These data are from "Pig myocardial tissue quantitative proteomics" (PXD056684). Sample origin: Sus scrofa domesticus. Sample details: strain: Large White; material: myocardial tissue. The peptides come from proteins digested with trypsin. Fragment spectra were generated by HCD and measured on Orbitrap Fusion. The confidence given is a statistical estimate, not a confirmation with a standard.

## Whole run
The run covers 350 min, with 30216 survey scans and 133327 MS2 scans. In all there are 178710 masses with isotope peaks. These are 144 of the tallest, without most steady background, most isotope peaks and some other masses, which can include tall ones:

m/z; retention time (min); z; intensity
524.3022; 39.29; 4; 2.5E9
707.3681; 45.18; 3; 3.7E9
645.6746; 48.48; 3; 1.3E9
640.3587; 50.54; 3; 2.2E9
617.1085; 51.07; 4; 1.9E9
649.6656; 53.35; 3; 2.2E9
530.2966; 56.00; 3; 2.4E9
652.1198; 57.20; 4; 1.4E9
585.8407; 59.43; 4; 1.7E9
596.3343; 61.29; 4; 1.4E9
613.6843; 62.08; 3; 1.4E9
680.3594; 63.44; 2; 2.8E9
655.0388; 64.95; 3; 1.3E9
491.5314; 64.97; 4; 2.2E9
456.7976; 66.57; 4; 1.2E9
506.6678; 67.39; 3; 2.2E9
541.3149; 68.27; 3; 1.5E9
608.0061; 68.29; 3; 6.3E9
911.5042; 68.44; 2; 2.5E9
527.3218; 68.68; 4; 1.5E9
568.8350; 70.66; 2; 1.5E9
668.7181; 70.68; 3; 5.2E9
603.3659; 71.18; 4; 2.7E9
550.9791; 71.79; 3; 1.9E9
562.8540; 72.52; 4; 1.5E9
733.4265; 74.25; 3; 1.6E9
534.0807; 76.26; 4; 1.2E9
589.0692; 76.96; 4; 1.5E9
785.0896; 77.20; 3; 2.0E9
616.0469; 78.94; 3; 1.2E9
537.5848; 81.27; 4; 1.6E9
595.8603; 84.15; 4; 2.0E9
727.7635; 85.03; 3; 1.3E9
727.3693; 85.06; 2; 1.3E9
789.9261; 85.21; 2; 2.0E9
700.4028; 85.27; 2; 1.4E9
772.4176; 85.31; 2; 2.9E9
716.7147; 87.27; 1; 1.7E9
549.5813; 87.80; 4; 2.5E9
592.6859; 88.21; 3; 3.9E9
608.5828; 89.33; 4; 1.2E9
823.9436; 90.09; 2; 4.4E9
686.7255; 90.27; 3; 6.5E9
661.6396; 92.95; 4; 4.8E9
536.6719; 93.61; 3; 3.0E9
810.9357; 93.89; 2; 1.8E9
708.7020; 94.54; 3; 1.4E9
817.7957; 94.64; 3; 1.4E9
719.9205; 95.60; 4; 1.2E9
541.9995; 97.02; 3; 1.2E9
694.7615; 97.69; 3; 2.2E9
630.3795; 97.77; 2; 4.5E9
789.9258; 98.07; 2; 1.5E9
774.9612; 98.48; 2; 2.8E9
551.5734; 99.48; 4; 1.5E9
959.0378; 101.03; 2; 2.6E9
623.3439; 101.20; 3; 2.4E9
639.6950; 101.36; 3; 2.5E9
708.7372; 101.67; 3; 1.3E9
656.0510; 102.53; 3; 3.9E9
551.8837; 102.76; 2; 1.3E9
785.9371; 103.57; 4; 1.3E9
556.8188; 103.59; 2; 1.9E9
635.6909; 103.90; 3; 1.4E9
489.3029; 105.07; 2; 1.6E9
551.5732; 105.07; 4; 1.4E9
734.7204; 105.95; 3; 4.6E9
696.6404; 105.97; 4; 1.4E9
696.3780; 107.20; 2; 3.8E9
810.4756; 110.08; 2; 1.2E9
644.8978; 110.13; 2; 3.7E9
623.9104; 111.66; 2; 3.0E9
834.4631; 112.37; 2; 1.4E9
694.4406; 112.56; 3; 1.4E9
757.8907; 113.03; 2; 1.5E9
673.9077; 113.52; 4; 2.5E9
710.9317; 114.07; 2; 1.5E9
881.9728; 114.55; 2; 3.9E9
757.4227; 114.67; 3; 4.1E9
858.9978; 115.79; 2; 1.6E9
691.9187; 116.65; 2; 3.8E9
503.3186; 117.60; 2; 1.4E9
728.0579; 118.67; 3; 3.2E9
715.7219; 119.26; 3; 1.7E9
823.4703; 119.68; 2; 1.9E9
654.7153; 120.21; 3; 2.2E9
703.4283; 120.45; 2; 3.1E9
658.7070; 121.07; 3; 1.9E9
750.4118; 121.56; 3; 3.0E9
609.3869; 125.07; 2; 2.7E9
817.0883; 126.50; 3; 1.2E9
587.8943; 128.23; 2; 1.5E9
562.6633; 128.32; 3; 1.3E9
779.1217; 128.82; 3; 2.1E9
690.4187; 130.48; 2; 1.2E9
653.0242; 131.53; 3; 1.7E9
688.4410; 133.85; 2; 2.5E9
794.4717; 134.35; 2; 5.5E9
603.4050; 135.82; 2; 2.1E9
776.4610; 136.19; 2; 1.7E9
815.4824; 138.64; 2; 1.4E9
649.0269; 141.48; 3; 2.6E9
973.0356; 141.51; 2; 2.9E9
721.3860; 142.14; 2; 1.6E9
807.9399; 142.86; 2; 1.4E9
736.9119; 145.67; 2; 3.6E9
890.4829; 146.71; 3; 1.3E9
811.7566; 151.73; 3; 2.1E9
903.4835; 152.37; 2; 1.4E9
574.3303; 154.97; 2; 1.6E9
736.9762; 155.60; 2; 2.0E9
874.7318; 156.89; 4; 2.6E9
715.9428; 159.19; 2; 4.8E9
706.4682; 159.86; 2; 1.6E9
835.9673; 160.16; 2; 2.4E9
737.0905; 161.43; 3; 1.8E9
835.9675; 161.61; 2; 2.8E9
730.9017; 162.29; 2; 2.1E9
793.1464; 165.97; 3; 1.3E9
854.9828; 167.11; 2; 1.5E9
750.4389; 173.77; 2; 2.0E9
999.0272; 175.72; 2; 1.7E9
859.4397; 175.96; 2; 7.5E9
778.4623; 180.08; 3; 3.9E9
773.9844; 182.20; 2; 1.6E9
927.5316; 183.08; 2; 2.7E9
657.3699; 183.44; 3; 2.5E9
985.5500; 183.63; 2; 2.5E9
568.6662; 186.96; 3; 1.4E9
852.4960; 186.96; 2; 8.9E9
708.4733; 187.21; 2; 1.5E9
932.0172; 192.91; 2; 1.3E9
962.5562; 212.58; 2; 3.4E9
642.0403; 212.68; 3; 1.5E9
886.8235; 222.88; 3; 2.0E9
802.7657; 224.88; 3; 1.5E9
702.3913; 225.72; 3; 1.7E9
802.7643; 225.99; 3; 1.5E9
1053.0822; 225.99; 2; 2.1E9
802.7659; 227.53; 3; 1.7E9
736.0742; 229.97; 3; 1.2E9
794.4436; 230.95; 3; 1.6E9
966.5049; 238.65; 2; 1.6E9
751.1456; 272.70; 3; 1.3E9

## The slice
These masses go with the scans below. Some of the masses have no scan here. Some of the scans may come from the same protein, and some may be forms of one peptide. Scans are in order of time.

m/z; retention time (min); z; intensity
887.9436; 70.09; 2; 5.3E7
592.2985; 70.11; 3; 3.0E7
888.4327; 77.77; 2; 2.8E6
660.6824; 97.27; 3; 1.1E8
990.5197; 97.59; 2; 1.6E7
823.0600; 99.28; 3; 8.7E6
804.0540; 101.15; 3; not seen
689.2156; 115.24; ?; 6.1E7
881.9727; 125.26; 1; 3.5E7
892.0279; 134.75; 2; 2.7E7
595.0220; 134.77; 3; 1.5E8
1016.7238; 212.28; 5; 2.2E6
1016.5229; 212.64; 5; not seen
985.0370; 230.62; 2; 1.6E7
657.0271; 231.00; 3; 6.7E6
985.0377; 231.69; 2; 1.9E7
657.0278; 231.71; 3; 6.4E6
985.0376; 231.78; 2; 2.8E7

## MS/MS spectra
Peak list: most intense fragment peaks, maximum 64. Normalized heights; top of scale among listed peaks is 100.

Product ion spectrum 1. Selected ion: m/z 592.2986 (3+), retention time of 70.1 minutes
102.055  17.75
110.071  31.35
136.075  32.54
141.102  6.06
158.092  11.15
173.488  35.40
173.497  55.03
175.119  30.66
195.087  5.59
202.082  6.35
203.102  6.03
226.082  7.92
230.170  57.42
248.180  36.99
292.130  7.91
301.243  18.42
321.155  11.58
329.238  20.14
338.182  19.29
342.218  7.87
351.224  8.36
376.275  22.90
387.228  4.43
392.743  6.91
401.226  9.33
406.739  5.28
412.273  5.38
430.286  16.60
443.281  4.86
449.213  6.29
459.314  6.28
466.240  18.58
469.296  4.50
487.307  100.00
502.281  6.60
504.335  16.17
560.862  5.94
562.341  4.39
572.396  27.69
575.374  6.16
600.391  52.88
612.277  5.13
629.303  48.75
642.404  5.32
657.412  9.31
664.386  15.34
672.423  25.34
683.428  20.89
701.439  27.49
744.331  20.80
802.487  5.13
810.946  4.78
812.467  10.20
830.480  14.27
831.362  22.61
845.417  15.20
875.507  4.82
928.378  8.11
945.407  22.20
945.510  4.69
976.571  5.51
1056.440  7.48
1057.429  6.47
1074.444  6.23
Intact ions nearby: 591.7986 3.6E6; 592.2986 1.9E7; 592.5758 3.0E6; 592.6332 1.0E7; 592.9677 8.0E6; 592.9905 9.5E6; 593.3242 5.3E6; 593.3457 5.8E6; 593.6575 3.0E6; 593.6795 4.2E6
Annotated peaks: 175.119 y1 +R, 338.182 y2 +Y, 466.240 y3 +Q, 629.303 y4 +Y, 744.331 y5 +D, 831.362 y6 +S, 945.407 y7 +N, 1074.444 y8 +E, 329.238 b1 +(+229.16)-V, 430.286 b2 +T, 487.307 b3 +G, 600.391 b4 +L, 701.439 b5 +T, 830.480 b6 +E, 158.092 y1-NH3, 321.155 y2-NH3, 449.213 y3-NH3, 612.277 y4-NH3, 928.378 y7-NH3, 1056.440 y8-H2O, 1057.429 y8-NH3, 412.273 b2-H2O, 469.296 b3-H2O, 683.428 b5-H2O, 812.467 b6-H2O, 301.243 a1, 459.314 a3, 572.396 a4, 802.487 a6, 202.082 internal NS, 292.130 internal YQ, 102.055 Imm-E, 136.075 Imm-Y, 230.170 intact tag
Sequence: (+229.16)-VTGLTENSDYQYR (0.99)

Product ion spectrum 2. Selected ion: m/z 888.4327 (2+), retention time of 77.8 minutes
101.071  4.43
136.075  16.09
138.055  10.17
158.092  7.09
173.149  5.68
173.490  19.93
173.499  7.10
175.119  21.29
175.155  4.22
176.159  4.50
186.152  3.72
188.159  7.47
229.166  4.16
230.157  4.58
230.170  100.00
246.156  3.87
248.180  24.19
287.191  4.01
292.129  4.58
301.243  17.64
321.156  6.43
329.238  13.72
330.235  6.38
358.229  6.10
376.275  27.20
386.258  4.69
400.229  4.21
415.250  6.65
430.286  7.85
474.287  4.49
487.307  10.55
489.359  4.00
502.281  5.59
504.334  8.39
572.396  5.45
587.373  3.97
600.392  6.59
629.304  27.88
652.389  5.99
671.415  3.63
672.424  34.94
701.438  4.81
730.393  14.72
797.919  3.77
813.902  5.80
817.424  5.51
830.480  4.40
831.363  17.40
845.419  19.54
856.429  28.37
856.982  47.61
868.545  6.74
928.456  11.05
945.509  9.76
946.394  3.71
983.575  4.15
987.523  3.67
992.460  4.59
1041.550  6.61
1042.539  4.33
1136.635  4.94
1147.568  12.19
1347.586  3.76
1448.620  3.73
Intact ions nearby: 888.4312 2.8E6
Against scan 1, this peptide measures about 0.98 Da heavier. Recurring here: that scan's b2, b3, b4, b5, b6, y1, y4 and y6. Moved by the same mass: that scan's y7 to 946.394.
Annotated peaks: 175.119 y1 +R, 629.304 y4 +YQY, 831.363 y6 +SD, 946.394 y7 +N(+0.98), 329.238 b1 +(+229.16)-V, 430.286 b2 +T, 487.307 b3 +G, 600.392 b4 +L, 701.438 b5 +T, 830.480 b6 +E, 945.509 b7 +N(+0.98), 1147.568 b9 +SD, 158.092 y1-NH3, 321.156 y2-NH3, 301.243 a1, 572.396 a4, 101.071 Imm-Q, 136.075 Imm-Y, 230.170 intact tag
Sequence: (+229.16)-VTGLTEN(+0.98)SDYQYR (0.99)

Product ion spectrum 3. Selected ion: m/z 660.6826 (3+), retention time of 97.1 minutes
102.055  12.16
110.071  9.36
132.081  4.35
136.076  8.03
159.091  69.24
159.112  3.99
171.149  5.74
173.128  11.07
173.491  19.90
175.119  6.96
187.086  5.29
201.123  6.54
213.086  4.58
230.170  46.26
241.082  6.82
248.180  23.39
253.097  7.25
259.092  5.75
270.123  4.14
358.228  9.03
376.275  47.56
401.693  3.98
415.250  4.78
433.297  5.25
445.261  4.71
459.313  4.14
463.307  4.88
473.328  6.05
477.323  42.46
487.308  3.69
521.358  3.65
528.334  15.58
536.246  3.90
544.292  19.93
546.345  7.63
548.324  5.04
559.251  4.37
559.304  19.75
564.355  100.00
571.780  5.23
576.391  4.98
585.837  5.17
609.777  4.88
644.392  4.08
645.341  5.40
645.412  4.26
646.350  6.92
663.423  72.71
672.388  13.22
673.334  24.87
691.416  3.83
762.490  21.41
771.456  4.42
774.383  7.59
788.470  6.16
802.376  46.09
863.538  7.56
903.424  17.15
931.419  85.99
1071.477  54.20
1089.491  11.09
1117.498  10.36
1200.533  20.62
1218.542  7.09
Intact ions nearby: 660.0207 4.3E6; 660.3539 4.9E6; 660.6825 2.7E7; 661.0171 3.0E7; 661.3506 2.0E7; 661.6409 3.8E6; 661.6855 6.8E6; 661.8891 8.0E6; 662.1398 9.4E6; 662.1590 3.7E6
Annotated peaks: 376.275 y1 +K(+229.16), 477.323 y2 +T, 564.355 y3 +S, 663.423 y4 +V, 762.490 y5 +V, 863.538 y6 +T, 358.228 b1 +(+229.16)-Q, 415.250 b2 +G, 544.292 b3 +E, 673.334 b4 +E, 802.376 b5 +E, 931.419 b6 +E, 1117.498 b7 +W, 1218.542 b8 +T, 459.313 y2-H2O, 546.345 y3-H2O, 645.412 y4-H2O, 1200.533 b8-H2O, 645.341 a4, 774.383 a5, 903.424 a6, 173.128 internal TV-CO, 201.123 internal TV, 241.082 internal EE-H2O, 259.092 internal EE, 102.055 Imm-E, 159.091 Imm-W, 230.170 intact tag
Sequence: (+229.16)-QGEEEEWTVVSTK(+229.16) (0.99)

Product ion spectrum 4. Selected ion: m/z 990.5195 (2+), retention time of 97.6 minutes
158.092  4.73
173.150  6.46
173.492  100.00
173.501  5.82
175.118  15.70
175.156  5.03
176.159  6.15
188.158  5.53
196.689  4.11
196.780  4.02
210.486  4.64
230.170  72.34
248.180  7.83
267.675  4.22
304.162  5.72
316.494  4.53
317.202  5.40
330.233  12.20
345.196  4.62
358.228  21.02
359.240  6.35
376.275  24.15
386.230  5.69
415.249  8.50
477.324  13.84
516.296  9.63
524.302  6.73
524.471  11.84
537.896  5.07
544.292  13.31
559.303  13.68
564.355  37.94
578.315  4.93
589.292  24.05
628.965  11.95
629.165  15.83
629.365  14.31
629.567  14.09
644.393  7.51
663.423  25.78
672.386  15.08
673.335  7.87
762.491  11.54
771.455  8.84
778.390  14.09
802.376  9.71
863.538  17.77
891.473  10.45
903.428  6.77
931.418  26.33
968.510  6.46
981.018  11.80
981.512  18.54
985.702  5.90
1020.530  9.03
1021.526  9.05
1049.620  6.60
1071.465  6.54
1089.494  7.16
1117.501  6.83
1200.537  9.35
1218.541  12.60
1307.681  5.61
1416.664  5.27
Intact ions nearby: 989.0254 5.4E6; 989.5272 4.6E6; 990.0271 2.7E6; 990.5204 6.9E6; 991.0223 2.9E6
Same neutral mass as scan 3, at another charge. The peaks in common include scan 3's b7, b8, y1, y2, y3, y4, y5 and y6.
Annotated peaks: 376.275 y1 +K(+229.16), 477.324 y2 +T, 564.355 y3 +S, 663.423 y4 +V, 762.491 y5 +V, 863.538 y6 +T, 1049.620 y7 +W, 358.228 b1 +(+229.16)-Q, 415.249 b2 +G, 544.292 b3 +E, 673.335 b4 +E, 802.376 b5 +E, 931.418 b6 +E, 1117.501 b7 +W, 1218.541 b8 +T, 1200.537 b8-H2O, 330.233 a1, 516.296 a3, 903.428 a6, 981.512 p-H2O++, 230.170 intact tag
Sequence: (+229.16)-QGEEEEWTVVSTK(+229.16) (0.99)
Probable second peptide in the scan: (+229.16)-SQNIVADSSSLSAEAIR (2+), giving 175.118 y1, 359.240 y3, 559.303 b3, 672.386 b4, 771.455 b5, 1020.530 y10

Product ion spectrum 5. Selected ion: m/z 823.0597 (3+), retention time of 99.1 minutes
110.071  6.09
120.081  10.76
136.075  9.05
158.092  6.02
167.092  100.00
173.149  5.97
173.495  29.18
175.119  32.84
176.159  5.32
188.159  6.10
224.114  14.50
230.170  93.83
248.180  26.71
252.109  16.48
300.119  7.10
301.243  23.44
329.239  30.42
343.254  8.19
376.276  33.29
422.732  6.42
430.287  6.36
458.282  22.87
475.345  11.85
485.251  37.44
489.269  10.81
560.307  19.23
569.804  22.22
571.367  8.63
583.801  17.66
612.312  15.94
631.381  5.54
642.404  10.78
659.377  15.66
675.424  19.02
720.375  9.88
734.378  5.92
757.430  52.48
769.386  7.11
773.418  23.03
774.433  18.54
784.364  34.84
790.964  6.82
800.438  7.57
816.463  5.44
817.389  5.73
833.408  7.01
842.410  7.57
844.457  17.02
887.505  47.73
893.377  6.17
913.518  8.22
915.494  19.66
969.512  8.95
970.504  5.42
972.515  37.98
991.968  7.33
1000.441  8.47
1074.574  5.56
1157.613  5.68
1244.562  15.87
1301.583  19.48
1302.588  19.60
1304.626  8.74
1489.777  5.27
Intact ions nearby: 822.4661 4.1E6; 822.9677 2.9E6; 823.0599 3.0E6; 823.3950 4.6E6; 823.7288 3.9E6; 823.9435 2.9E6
Annotated peaks: 175.119 y1 +R, 485.251 y3 +FY, 784.364 y6 +PSD, 1000.441 y8 +SE, 1244.562 y10 +PF, 1301.583 y11 +G, 329.239 b1 +(+229.16)-V, 489.269 b2 +C(+57.02), 560.307 b3 +A, 659.377 b4 +V, 773.418 b5 +N, 844.457 b6 +A, 915.494 b7 +A, 972.515 b8 +G, 583.801 b9++ +H(+57.02), 612.312 b10++ +G, 734.378 b12++ +PF, 842.410 b14++ +SE, 991.968 b17++ +PSD, 158.092 y1-NH3, 833.408 b14-H2O++, 301.243 a1, 631.381 a4, 816.463 a6, 817.389 p-NH3+++, 300.119 internal PSD, 110.071 Imm-H, 120.081 Imm-F, 136.075 Imm-Y, 230.170 intact tag, 1302.588 y11 iso1
Sequence: (+229.16)-VC(+57.02)AVNAAGH(+57.02)GPFSEPSDFYR (0.90)

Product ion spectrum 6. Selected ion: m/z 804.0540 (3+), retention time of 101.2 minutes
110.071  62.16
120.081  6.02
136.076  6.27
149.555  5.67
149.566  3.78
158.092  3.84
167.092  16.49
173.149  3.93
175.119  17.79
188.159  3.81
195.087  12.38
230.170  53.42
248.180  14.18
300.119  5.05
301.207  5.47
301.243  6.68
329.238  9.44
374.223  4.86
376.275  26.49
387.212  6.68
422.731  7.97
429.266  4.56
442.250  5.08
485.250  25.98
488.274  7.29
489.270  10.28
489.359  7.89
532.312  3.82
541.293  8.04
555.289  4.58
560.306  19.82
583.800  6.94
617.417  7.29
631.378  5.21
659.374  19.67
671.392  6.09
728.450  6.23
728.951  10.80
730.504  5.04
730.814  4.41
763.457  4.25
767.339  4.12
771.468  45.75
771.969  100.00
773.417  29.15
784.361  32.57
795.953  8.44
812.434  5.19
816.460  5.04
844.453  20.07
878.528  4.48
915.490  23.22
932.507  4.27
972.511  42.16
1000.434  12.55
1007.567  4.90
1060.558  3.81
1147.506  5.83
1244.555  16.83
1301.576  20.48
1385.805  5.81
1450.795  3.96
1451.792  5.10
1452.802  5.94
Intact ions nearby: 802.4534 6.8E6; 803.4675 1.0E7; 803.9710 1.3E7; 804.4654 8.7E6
Compared with scan 5, the neutral mass is about 57.02 Da lighter. The peaks in common include that scan's b7, b8, y1, y3, y6, y8, y10 and y11. Shifted by that mass, divided by the ion's charge: scan 5's b9++ to 555.289, b10++ to 583.800.
Annotated peaks: 175.119 y1 +R, 485.250 y3 +FY, 784.361 y6 +PSD, 1000.434 y8 +SE, 1147.506 y9 +F, 1244.555 y10 +P, 1301.576 y11 +G, 329.238 b1 +(+229.16)-V, 489.270 b2 +C(+57.02), 560.306 b3 +A, 659.374 b4 +V, 773.417 b5 +N, 844.453 b6 +A, 915.490 b7 +A, 972.511 b8 +G, 555.289 b9++ +H, 583.800 b10++ +G, 158.092 y1-NH3, 767.339 y6-NH3, 301.243 a1, 532.312 a3, 631.378 a4, 816.460 a6, 167.092 internal GH-CO, 195.087 internal GH, 300.119 internal PSD, 110.071 Imm-H, 120.081 Imm-F, 136.076 Imm-Y, 230.170 intact tag
Sequence: (+229.16)-VC(+57.02)AVNAAGHGPFSEPSDFYR (0.99)

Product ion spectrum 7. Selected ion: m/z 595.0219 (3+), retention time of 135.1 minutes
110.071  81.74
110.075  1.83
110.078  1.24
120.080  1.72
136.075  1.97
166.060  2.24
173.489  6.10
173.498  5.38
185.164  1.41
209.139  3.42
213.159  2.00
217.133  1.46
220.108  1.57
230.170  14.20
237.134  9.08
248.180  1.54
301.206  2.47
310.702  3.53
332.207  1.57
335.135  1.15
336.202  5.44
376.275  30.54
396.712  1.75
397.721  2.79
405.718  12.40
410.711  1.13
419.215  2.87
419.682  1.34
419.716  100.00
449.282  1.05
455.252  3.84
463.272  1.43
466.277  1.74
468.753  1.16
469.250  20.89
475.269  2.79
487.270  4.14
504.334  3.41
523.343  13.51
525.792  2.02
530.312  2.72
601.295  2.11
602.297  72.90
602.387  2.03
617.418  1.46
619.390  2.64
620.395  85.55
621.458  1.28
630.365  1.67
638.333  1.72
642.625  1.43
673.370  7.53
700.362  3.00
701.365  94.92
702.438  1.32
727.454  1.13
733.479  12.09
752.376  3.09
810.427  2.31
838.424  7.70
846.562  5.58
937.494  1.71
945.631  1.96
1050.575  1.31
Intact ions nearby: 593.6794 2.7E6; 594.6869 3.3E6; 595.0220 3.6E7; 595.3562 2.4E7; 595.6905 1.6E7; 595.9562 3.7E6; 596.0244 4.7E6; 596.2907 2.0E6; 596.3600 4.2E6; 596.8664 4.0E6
Annotated peaks: 376.275 y1 +K(+229.16), 523.343 y2 +F, 620.395 y3 +P, 310.702 y3++, 733.479 y4 +I, 846.562 y5 +L, 945.631 y6 +V, 301.206 b1 +(+229.16)-A, 487.270 b3 +GE, 602.297 b4 +D, 701.365 b5 +V, 838.424 b6 +H, 419.716 b6++, 937.494 b7 +V, 469.250 b7++, 1050.575 b8 +L, 525.792 b8++, 602.387 y3-H2O, 410.711 b6-H2O++, 673.370 a5, 810.427 a6, 185.164 internal VL-CO, 209.139 internal VH-CO, 213.159 internal VL, 237.134 internal VH, 336.202 internal VHV, 110.071 Imm-H, 120.080 Imm-F, 230.170 intact tag
Sequence: (+229.16)-AGEDVHVLIPFK(+229.16) (0.99)

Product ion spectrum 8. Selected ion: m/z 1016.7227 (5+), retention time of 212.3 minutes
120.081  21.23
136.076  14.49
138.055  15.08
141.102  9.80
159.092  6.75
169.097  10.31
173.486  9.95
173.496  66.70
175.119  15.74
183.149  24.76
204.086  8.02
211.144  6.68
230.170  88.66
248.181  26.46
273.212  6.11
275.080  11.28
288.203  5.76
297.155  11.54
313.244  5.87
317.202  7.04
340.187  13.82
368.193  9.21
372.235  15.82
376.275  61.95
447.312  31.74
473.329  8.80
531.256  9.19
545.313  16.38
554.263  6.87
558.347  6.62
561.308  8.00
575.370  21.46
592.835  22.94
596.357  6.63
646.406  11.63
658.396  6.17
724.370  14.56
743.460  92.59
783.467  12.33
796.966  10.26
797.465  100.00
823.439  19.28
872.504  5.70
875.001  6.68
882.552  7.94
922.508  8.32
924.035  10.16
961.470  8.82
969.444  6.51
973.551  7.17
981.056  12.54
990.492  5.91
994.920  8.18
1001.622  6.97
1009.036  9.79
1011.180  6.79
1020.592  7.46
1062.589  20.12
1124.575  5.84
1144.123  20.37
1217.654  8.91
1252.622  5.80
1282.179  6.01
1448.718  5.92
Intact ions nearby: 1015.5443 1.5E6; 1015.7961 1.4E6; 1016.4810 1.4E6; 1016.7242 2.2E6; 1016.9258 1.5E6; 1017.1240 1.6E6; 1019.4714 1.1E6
Annotated peaks: 376.275 y1 +K(+229.16), 447.312 y2 +A, 575.370 y3 +Q, 646.406 y4 +A, 743.460 y5 +P, 372.235 y5++, 872.504 y6 +E, 973.551 y7 +T, 561.308 b3 +(+229.16)-TTE, 724.370 b4 +Y, 823.439 b5 +V, 922.508 b6 +V, 797.465 b10++, 924.035 b13++ +PGV, 981.056 b14++ +N, 1062.589 b15++ +Y, 1144.123 b16++ +Y, 1217.654 b17++ +F, 558.347 y3-NH3, 141.102 internal PA-CO, 169.097 internal PA, 183.149 internal PI-CO, 211.144 internal PI, 275.080 internal NC(+57.02), 297.155 internal PAQ, 340.187 internal EPI, 368.193 internal PGVN, 531.256 internal PGVNY, 120.081 Imm-F, 136.076 Imm-Y, 230.170 intact tag
Sequence: (+229.16)-TTEYVVSNLK(+229.16)PGVNYYFQVSAVNC(+57.02)AGQGEPIEMTEPAQAK(+229.16) at M+2 (0.50) / (+229.16)-TTEYVVSNLK(+229.16)PGVNYYFQ(+0.98)VSAVNC(+57.02)AGQGEPIEMTEPAQAK(+229.16) at M+1 (0.20) / (+229.16)-TTEYVVSNLK(+229.16)PGVNYYFQVSAVN(+0.98)C(+57.02)AGQGEPIEMTEPAQAK(+229.16) at M+1 (0.15)
A deamidated peptide is hard to tell from a heavier isotope of the unmodified one.

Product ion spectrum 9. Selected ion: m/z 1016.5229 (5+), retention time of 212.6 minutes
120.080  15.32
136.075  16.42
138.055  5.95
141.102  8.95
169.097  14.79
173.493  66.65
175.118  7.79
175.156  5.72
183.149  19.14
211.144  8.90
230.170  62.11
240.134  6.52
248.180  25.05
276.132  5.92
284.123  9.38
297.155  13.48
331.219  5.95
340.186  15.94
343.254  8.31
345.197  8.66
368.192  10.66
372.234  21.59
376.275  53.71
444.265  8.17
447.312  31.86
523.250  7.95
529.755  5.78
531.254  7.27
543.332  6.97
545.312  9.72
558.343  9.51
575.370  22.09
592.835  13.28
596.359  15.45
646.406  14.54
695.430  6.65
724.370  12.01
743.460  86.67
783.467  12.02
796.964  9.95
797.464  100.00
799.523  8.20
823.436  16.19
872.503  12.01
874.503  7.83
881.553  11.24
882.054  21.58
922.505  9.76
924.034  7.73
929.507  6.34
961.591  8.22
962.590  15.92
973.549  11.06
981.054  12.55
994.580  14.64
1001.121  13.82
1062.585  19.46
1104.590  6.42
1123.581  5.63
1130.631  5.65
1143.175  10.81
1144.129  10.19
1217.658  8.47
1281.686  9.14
Annotated peaks: 376.275 y1 +K(+229.16), 447.312 y2 +A, 575.370 y3 +Q, 646.406 y4 +A, 743.460 y5 +P, 372.234 y5++, 872.503 y6 +E, 973.549 y7 +T, 1104.590 y8 +M, 331.219 b1 +(+229.16)-T, 724.370 b4 +TEY, 823.436 b5 +V, 922.505 b6 +V, 1123.581 b8 +SN, 797.464 b10++ +LK(+229.16), 874.503 b12++ +PG, 924.034 b13++ +V, 981.054 b14++ +N, 1062.585 b15++ +Y, 1144.129 b16++ +Y, 1217.658 b17++ +F, 1281.686 b18++ +Q, 558.343 y3-NH3, 141.102 internal PA-CO, 169.097 internal PA, 183.149 internal PI-CO, 211.144 internal PI, 276.132 internal FQ, 284.123 internal GEP, 297.155 internal PAQ, 340.186 internal EPI, 368.192 internal PGVN, 531.254 internal PGVNY, 120.080 Imm-F, 136.075 Imm-Y, 230.170 intact tag
Sequence: (+229.16)-TTEYVVSNLK(+229.16)PGVNYYFQVSAVNC(+57.02)AGQGEPIEMTEPAQAK(+229.16) at M+1 (0.90) / (+229.16)-TTEYVVSNLK(+229.16)PGVNYYFQVSAVN(+0.98)C(+57.02)AGQGEPIEMTEPAQAK(+229.16) (0.05)
A deamidated peptide is hard to tell from a heavier isotope of the unmodified one.

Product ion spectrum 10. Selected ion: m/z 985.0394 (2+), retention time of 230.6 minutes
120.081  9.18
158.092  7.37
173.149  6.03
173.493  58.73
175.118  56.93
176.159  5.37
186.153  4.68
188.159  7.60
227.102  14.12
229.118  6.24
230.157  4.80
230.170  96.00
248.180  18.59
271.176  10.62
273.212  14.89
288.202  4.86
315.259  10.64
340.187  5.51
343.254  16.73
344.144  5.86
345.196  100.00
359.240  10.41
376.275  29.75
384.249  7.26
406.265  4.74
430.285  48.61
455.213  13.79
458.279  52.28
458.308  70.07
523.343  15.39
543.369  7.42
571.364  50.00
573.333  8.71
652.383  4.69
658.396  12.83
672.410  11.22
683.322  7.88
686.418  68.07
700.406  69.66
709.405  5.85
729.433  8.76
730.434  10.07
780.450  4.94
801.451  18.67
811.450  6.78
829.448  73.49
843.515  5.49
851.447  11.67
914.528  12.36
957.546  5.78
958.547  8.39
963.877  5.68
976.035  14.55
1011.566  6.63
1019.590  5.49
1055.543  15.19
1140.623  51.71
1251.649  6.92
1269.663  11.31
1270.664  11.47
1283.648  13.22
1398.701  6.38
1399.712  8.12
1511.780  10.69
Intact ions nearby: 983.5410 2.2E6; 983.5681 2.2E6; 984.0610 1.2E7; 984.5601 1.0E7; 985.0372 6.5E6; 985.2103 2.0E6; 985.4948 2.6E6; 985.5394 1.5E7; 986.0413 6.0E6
Annotated peaks: 175.118 y1 +R, 288.202 y2 +L, 359.240 y3 +A, 458.308 y4 +V, 573.333 y5 +D, 686.418 y6 +L, 801.451 y7 +D, 914.528 y8 +I, 1140.623 y10 +PE, 1269.663 y11 +E, 1398.701 y12 +E, 345.196 b1 +(+229.16)-D, 458.279 b2 +I, 571.364 b3 +L, 700.406 b4 +E, 829.448 b5 +E, 1055.543 b7 +PE, 1283.648 b9 +ID, 158.092 y1-NH3, 271.176 y2-NH3, 1251.649 y11-H2O, 430.285 a2, 543.369 a3, 672.410 a4, 976.035 p-H2O++, 227.102 internal EP, 229.118 internal ID, 340.187 internal PEI, 344.144 internal DLD, 455.213 internal PEID, 683.322 internal PEIDLD, 230.170 intact tag, 1270.664 y11 iso1, 1399.712 y12 iso1
Sequence: (+229.16)-DILEEPEIDLDVALR (0.99)
Probable second peptide in the scan: (+229.16)-LSVEALNSLTGEFK(+229.16) (2+), giving 376.275 y1, 523.343 y2, 652.383 y3, 658.396 b4, 709.405 y4, 729.433 b5

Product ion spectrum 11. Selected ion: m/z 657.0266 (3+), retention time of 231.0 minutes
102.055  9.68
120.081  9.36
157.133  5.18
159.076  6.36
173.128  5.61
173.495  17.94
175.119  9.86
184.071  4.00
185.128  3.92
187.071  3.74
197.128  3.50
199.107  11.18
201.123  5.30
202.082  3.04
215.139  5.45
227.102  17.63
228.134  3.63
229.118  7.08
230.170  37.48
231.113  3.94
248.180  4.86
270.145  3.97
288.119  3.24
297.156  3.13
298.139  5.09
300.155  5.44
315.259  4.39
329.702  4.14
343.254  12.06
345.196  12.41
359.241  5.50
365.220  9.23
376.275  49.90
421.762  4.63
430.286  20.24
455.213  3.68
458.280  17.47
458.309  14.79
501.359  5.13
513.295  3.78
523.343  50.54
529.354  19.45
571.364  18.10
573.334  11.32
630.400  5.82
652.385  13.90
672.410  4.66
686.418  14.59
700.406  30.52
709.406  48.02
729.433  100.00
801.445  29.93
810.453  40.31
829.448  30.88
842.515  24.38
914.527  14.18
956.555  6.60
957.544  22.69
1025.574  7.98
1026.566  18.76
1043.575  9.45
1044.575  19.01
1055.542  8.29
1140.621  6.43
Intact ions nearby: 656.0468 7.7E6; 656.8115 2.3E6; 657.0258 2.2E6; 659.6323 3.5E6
Same neutral mass as scan 10, at another charge and at about the same time. Shared peaks include scan 10's y1, y3, y4, y5, y6, y7, y8 and y10.
Annotated peaks: 175.119 y1 +R, 359.241 y3 +AL, 458.309 y4 +V, 573.334 y5 +D, 686.418 y6 +L, 801.445 y7 +D, 914.527 y8 +I, 1043.575 y9 +E, 1140.621 y10 +P, 345.196 b1 +(+229.16)-D, 458.280 b2 +I, 571.364 b3 +L, 700.406 b4 +E, 829.448 b5 +E, 1055.542 b7 +PE, 430.286 a2, 672.410 a4, 455.213 internal PEID, 102.055 Imm-E, 230.170 intact tag
Sequence: (+229.16)-DILEEPEIDLDVALR (0.99)
Probable second peptide in the scan: (+229.16)-LSVEALNSLTGEFK(+229.16) (3+), giving 376.275 y1, 523.343 y2, 529.354 b3, 652.385 y3, 709.406 y4, 729.433 b5, 810.453 y5, 842.515 b6, 956.555 b7

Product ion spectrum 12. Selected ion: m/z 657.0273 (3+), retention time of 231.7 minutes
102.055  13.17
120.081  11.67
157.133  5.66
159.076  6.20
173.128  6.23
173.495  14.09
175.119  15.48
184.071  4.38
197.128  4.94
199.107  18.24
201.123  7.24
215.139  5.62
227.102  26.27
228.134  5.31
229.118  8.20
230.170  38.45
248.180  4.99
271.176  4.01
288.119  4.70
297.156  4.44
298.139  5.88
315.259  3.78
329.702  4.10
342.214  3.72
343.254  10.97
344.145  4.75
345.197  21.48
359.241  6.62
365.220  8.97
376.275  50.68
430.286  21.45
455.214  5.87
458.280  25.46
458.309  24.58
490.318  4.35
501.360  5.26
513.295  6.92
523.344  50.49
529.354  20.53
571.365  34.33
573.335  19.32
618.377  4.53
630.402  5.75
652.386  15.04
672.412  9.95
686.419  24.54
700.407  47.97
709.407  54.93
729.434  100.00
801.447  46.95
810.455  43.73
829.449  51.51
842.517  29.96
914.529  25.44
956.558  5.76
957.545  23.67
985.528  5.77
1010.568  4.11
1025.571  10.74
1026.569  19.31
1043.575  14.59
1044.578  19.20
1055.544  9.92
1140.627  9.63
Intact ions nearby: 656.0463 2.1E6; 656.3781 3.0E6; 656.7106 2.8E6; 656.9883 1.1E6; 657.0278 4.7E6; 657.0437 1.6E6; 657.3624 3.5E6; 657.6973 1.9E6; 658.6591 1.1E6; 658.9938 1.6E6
Same precursor as scan 11. Recurring here: scan 11's y3, y4, y5, y6, y7, y8, y9 and y10.
Annotated peaks: 175.119 y1 +R, 359.241 y3 +AL, 458.309 y4 +V, 573.335 y5 +D, 686.419 y6 +L, 801.447 y7 +D, 914.529 y8 +I, 1043.575 y9 +E, 1140.627 y10 +P, 345.197 b1 +(+229.16)-D, 458.280 b2 +I, 571.365 b3 +L, 700.407 b4 +E, 829.449 b5 +E, 1055.544 b7 +PE, 271.176 y2-NH3, 342.214 y3-NH3, 1025.571 y9-H2O, 430.286 a2, 672.412 a4, 344.145 internal DLD, 455.214 internal PEID, 102.055 Imm-E, 230.170 intact tag
Sequence: (+229.16)-DILEEPEIDLDVALR (0.99)
Probable second peptide in the scan: (+229.16)-LSVEALNSLTGEFK(+229.16) (3+), giving 376.275 y1, 523.344 y2, 529.354 b3, 652.386 y3, 709.407 y4, 729.434 b5, 810.455 y5, 842.517 b6, 956.558 b7, 1010.568 y7

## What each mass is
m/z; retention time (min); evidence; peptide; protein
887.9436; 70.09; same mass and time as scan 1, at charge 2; (+229.16)-VTGLTENSDYQYR; Titin (A0A8D1CN76)
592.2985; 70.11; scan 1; (+229.16)-VTGLTENSDYQYR; Titin (A0A8D1CN76)
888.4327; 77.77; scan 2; (+229.16)-VTGLTEN(+0.98)SDYQYR; Titin (A0A8D1CN76)
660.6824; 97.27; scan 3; (+229.16)-QGEEEEWTVVSTK(+229.16); Titin (A0A8D1CN76)
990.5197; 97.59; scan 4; (+229.16)-QGEEEEWTVVSTK(+229.16); Titin (A0A8D1CN76)
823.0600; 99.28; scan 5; (+229.16)-VC(+57.02)AVNAAGH(+57.02)GPFSEPSDFYR; Titin (A0A8D1CN76)
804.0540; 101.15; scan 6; (+229.16)-VC(+57.02)AVNAAGHGPFSEPSDFYR; Titin (A0A8D1CN76)
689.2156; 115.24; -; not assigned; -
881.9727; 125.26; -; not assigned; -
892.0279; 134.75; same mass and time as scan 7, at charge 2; (+229.16)-AGEDVHVLIPFK(+229.16); Titin (A0A8D1CN76)
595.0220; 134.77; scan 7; (+229.16)-AGEDVHVLIPFK(+229.16); Titin (A0A8D1CN76)
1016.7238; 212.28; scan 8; (+229.16)-TTEYVVSNLK(+229.16)PGVNYYFQVSAVNC(+57.02)AGQGEPIEMTEPAQAK(+229.16) at M+2 (uncertain); Titin (A0A8D1CN76)
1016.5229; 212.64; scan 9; (+229.16)-TTEYVVSNLK(+229.16)PGVNYYFQVSAVNC(+57.02)AGQGEPIEMTEPAQAK(+229.16) at M+1; Titin (A0A8D1CN76)
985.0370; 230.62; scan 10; (+229.16)-DILEEPEIDLDVALR; Titin (A0A8D1CN76)
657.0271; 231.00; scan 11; (+229.16)-DILEEPEIDLDVALR; Titin (A0A8D1CN76)
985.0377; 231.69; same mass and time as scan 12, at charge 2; (+229.16)-DILEEPEIDLDVALR; Titin (A0A8D1CN76)
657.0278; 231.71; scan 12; (+229.16)-DILEEPEIDLDVALR; Titin (A0A8D1CN76)
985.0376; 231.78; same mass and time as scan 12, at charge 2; (+229.16)-DILEEPEIDLDVALR; Titin (A0A8D1CN76)

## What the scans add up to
- Scans 1, 2, 3, 4, 5, 6, 7, 8, 9, 10, 11 and 12: 6 peptides of Titin (A0A8D1CN76). These scans cover residues 20724-20756, 20804-20816, 20821-20875 and 20882-20893 of its 27023 residues.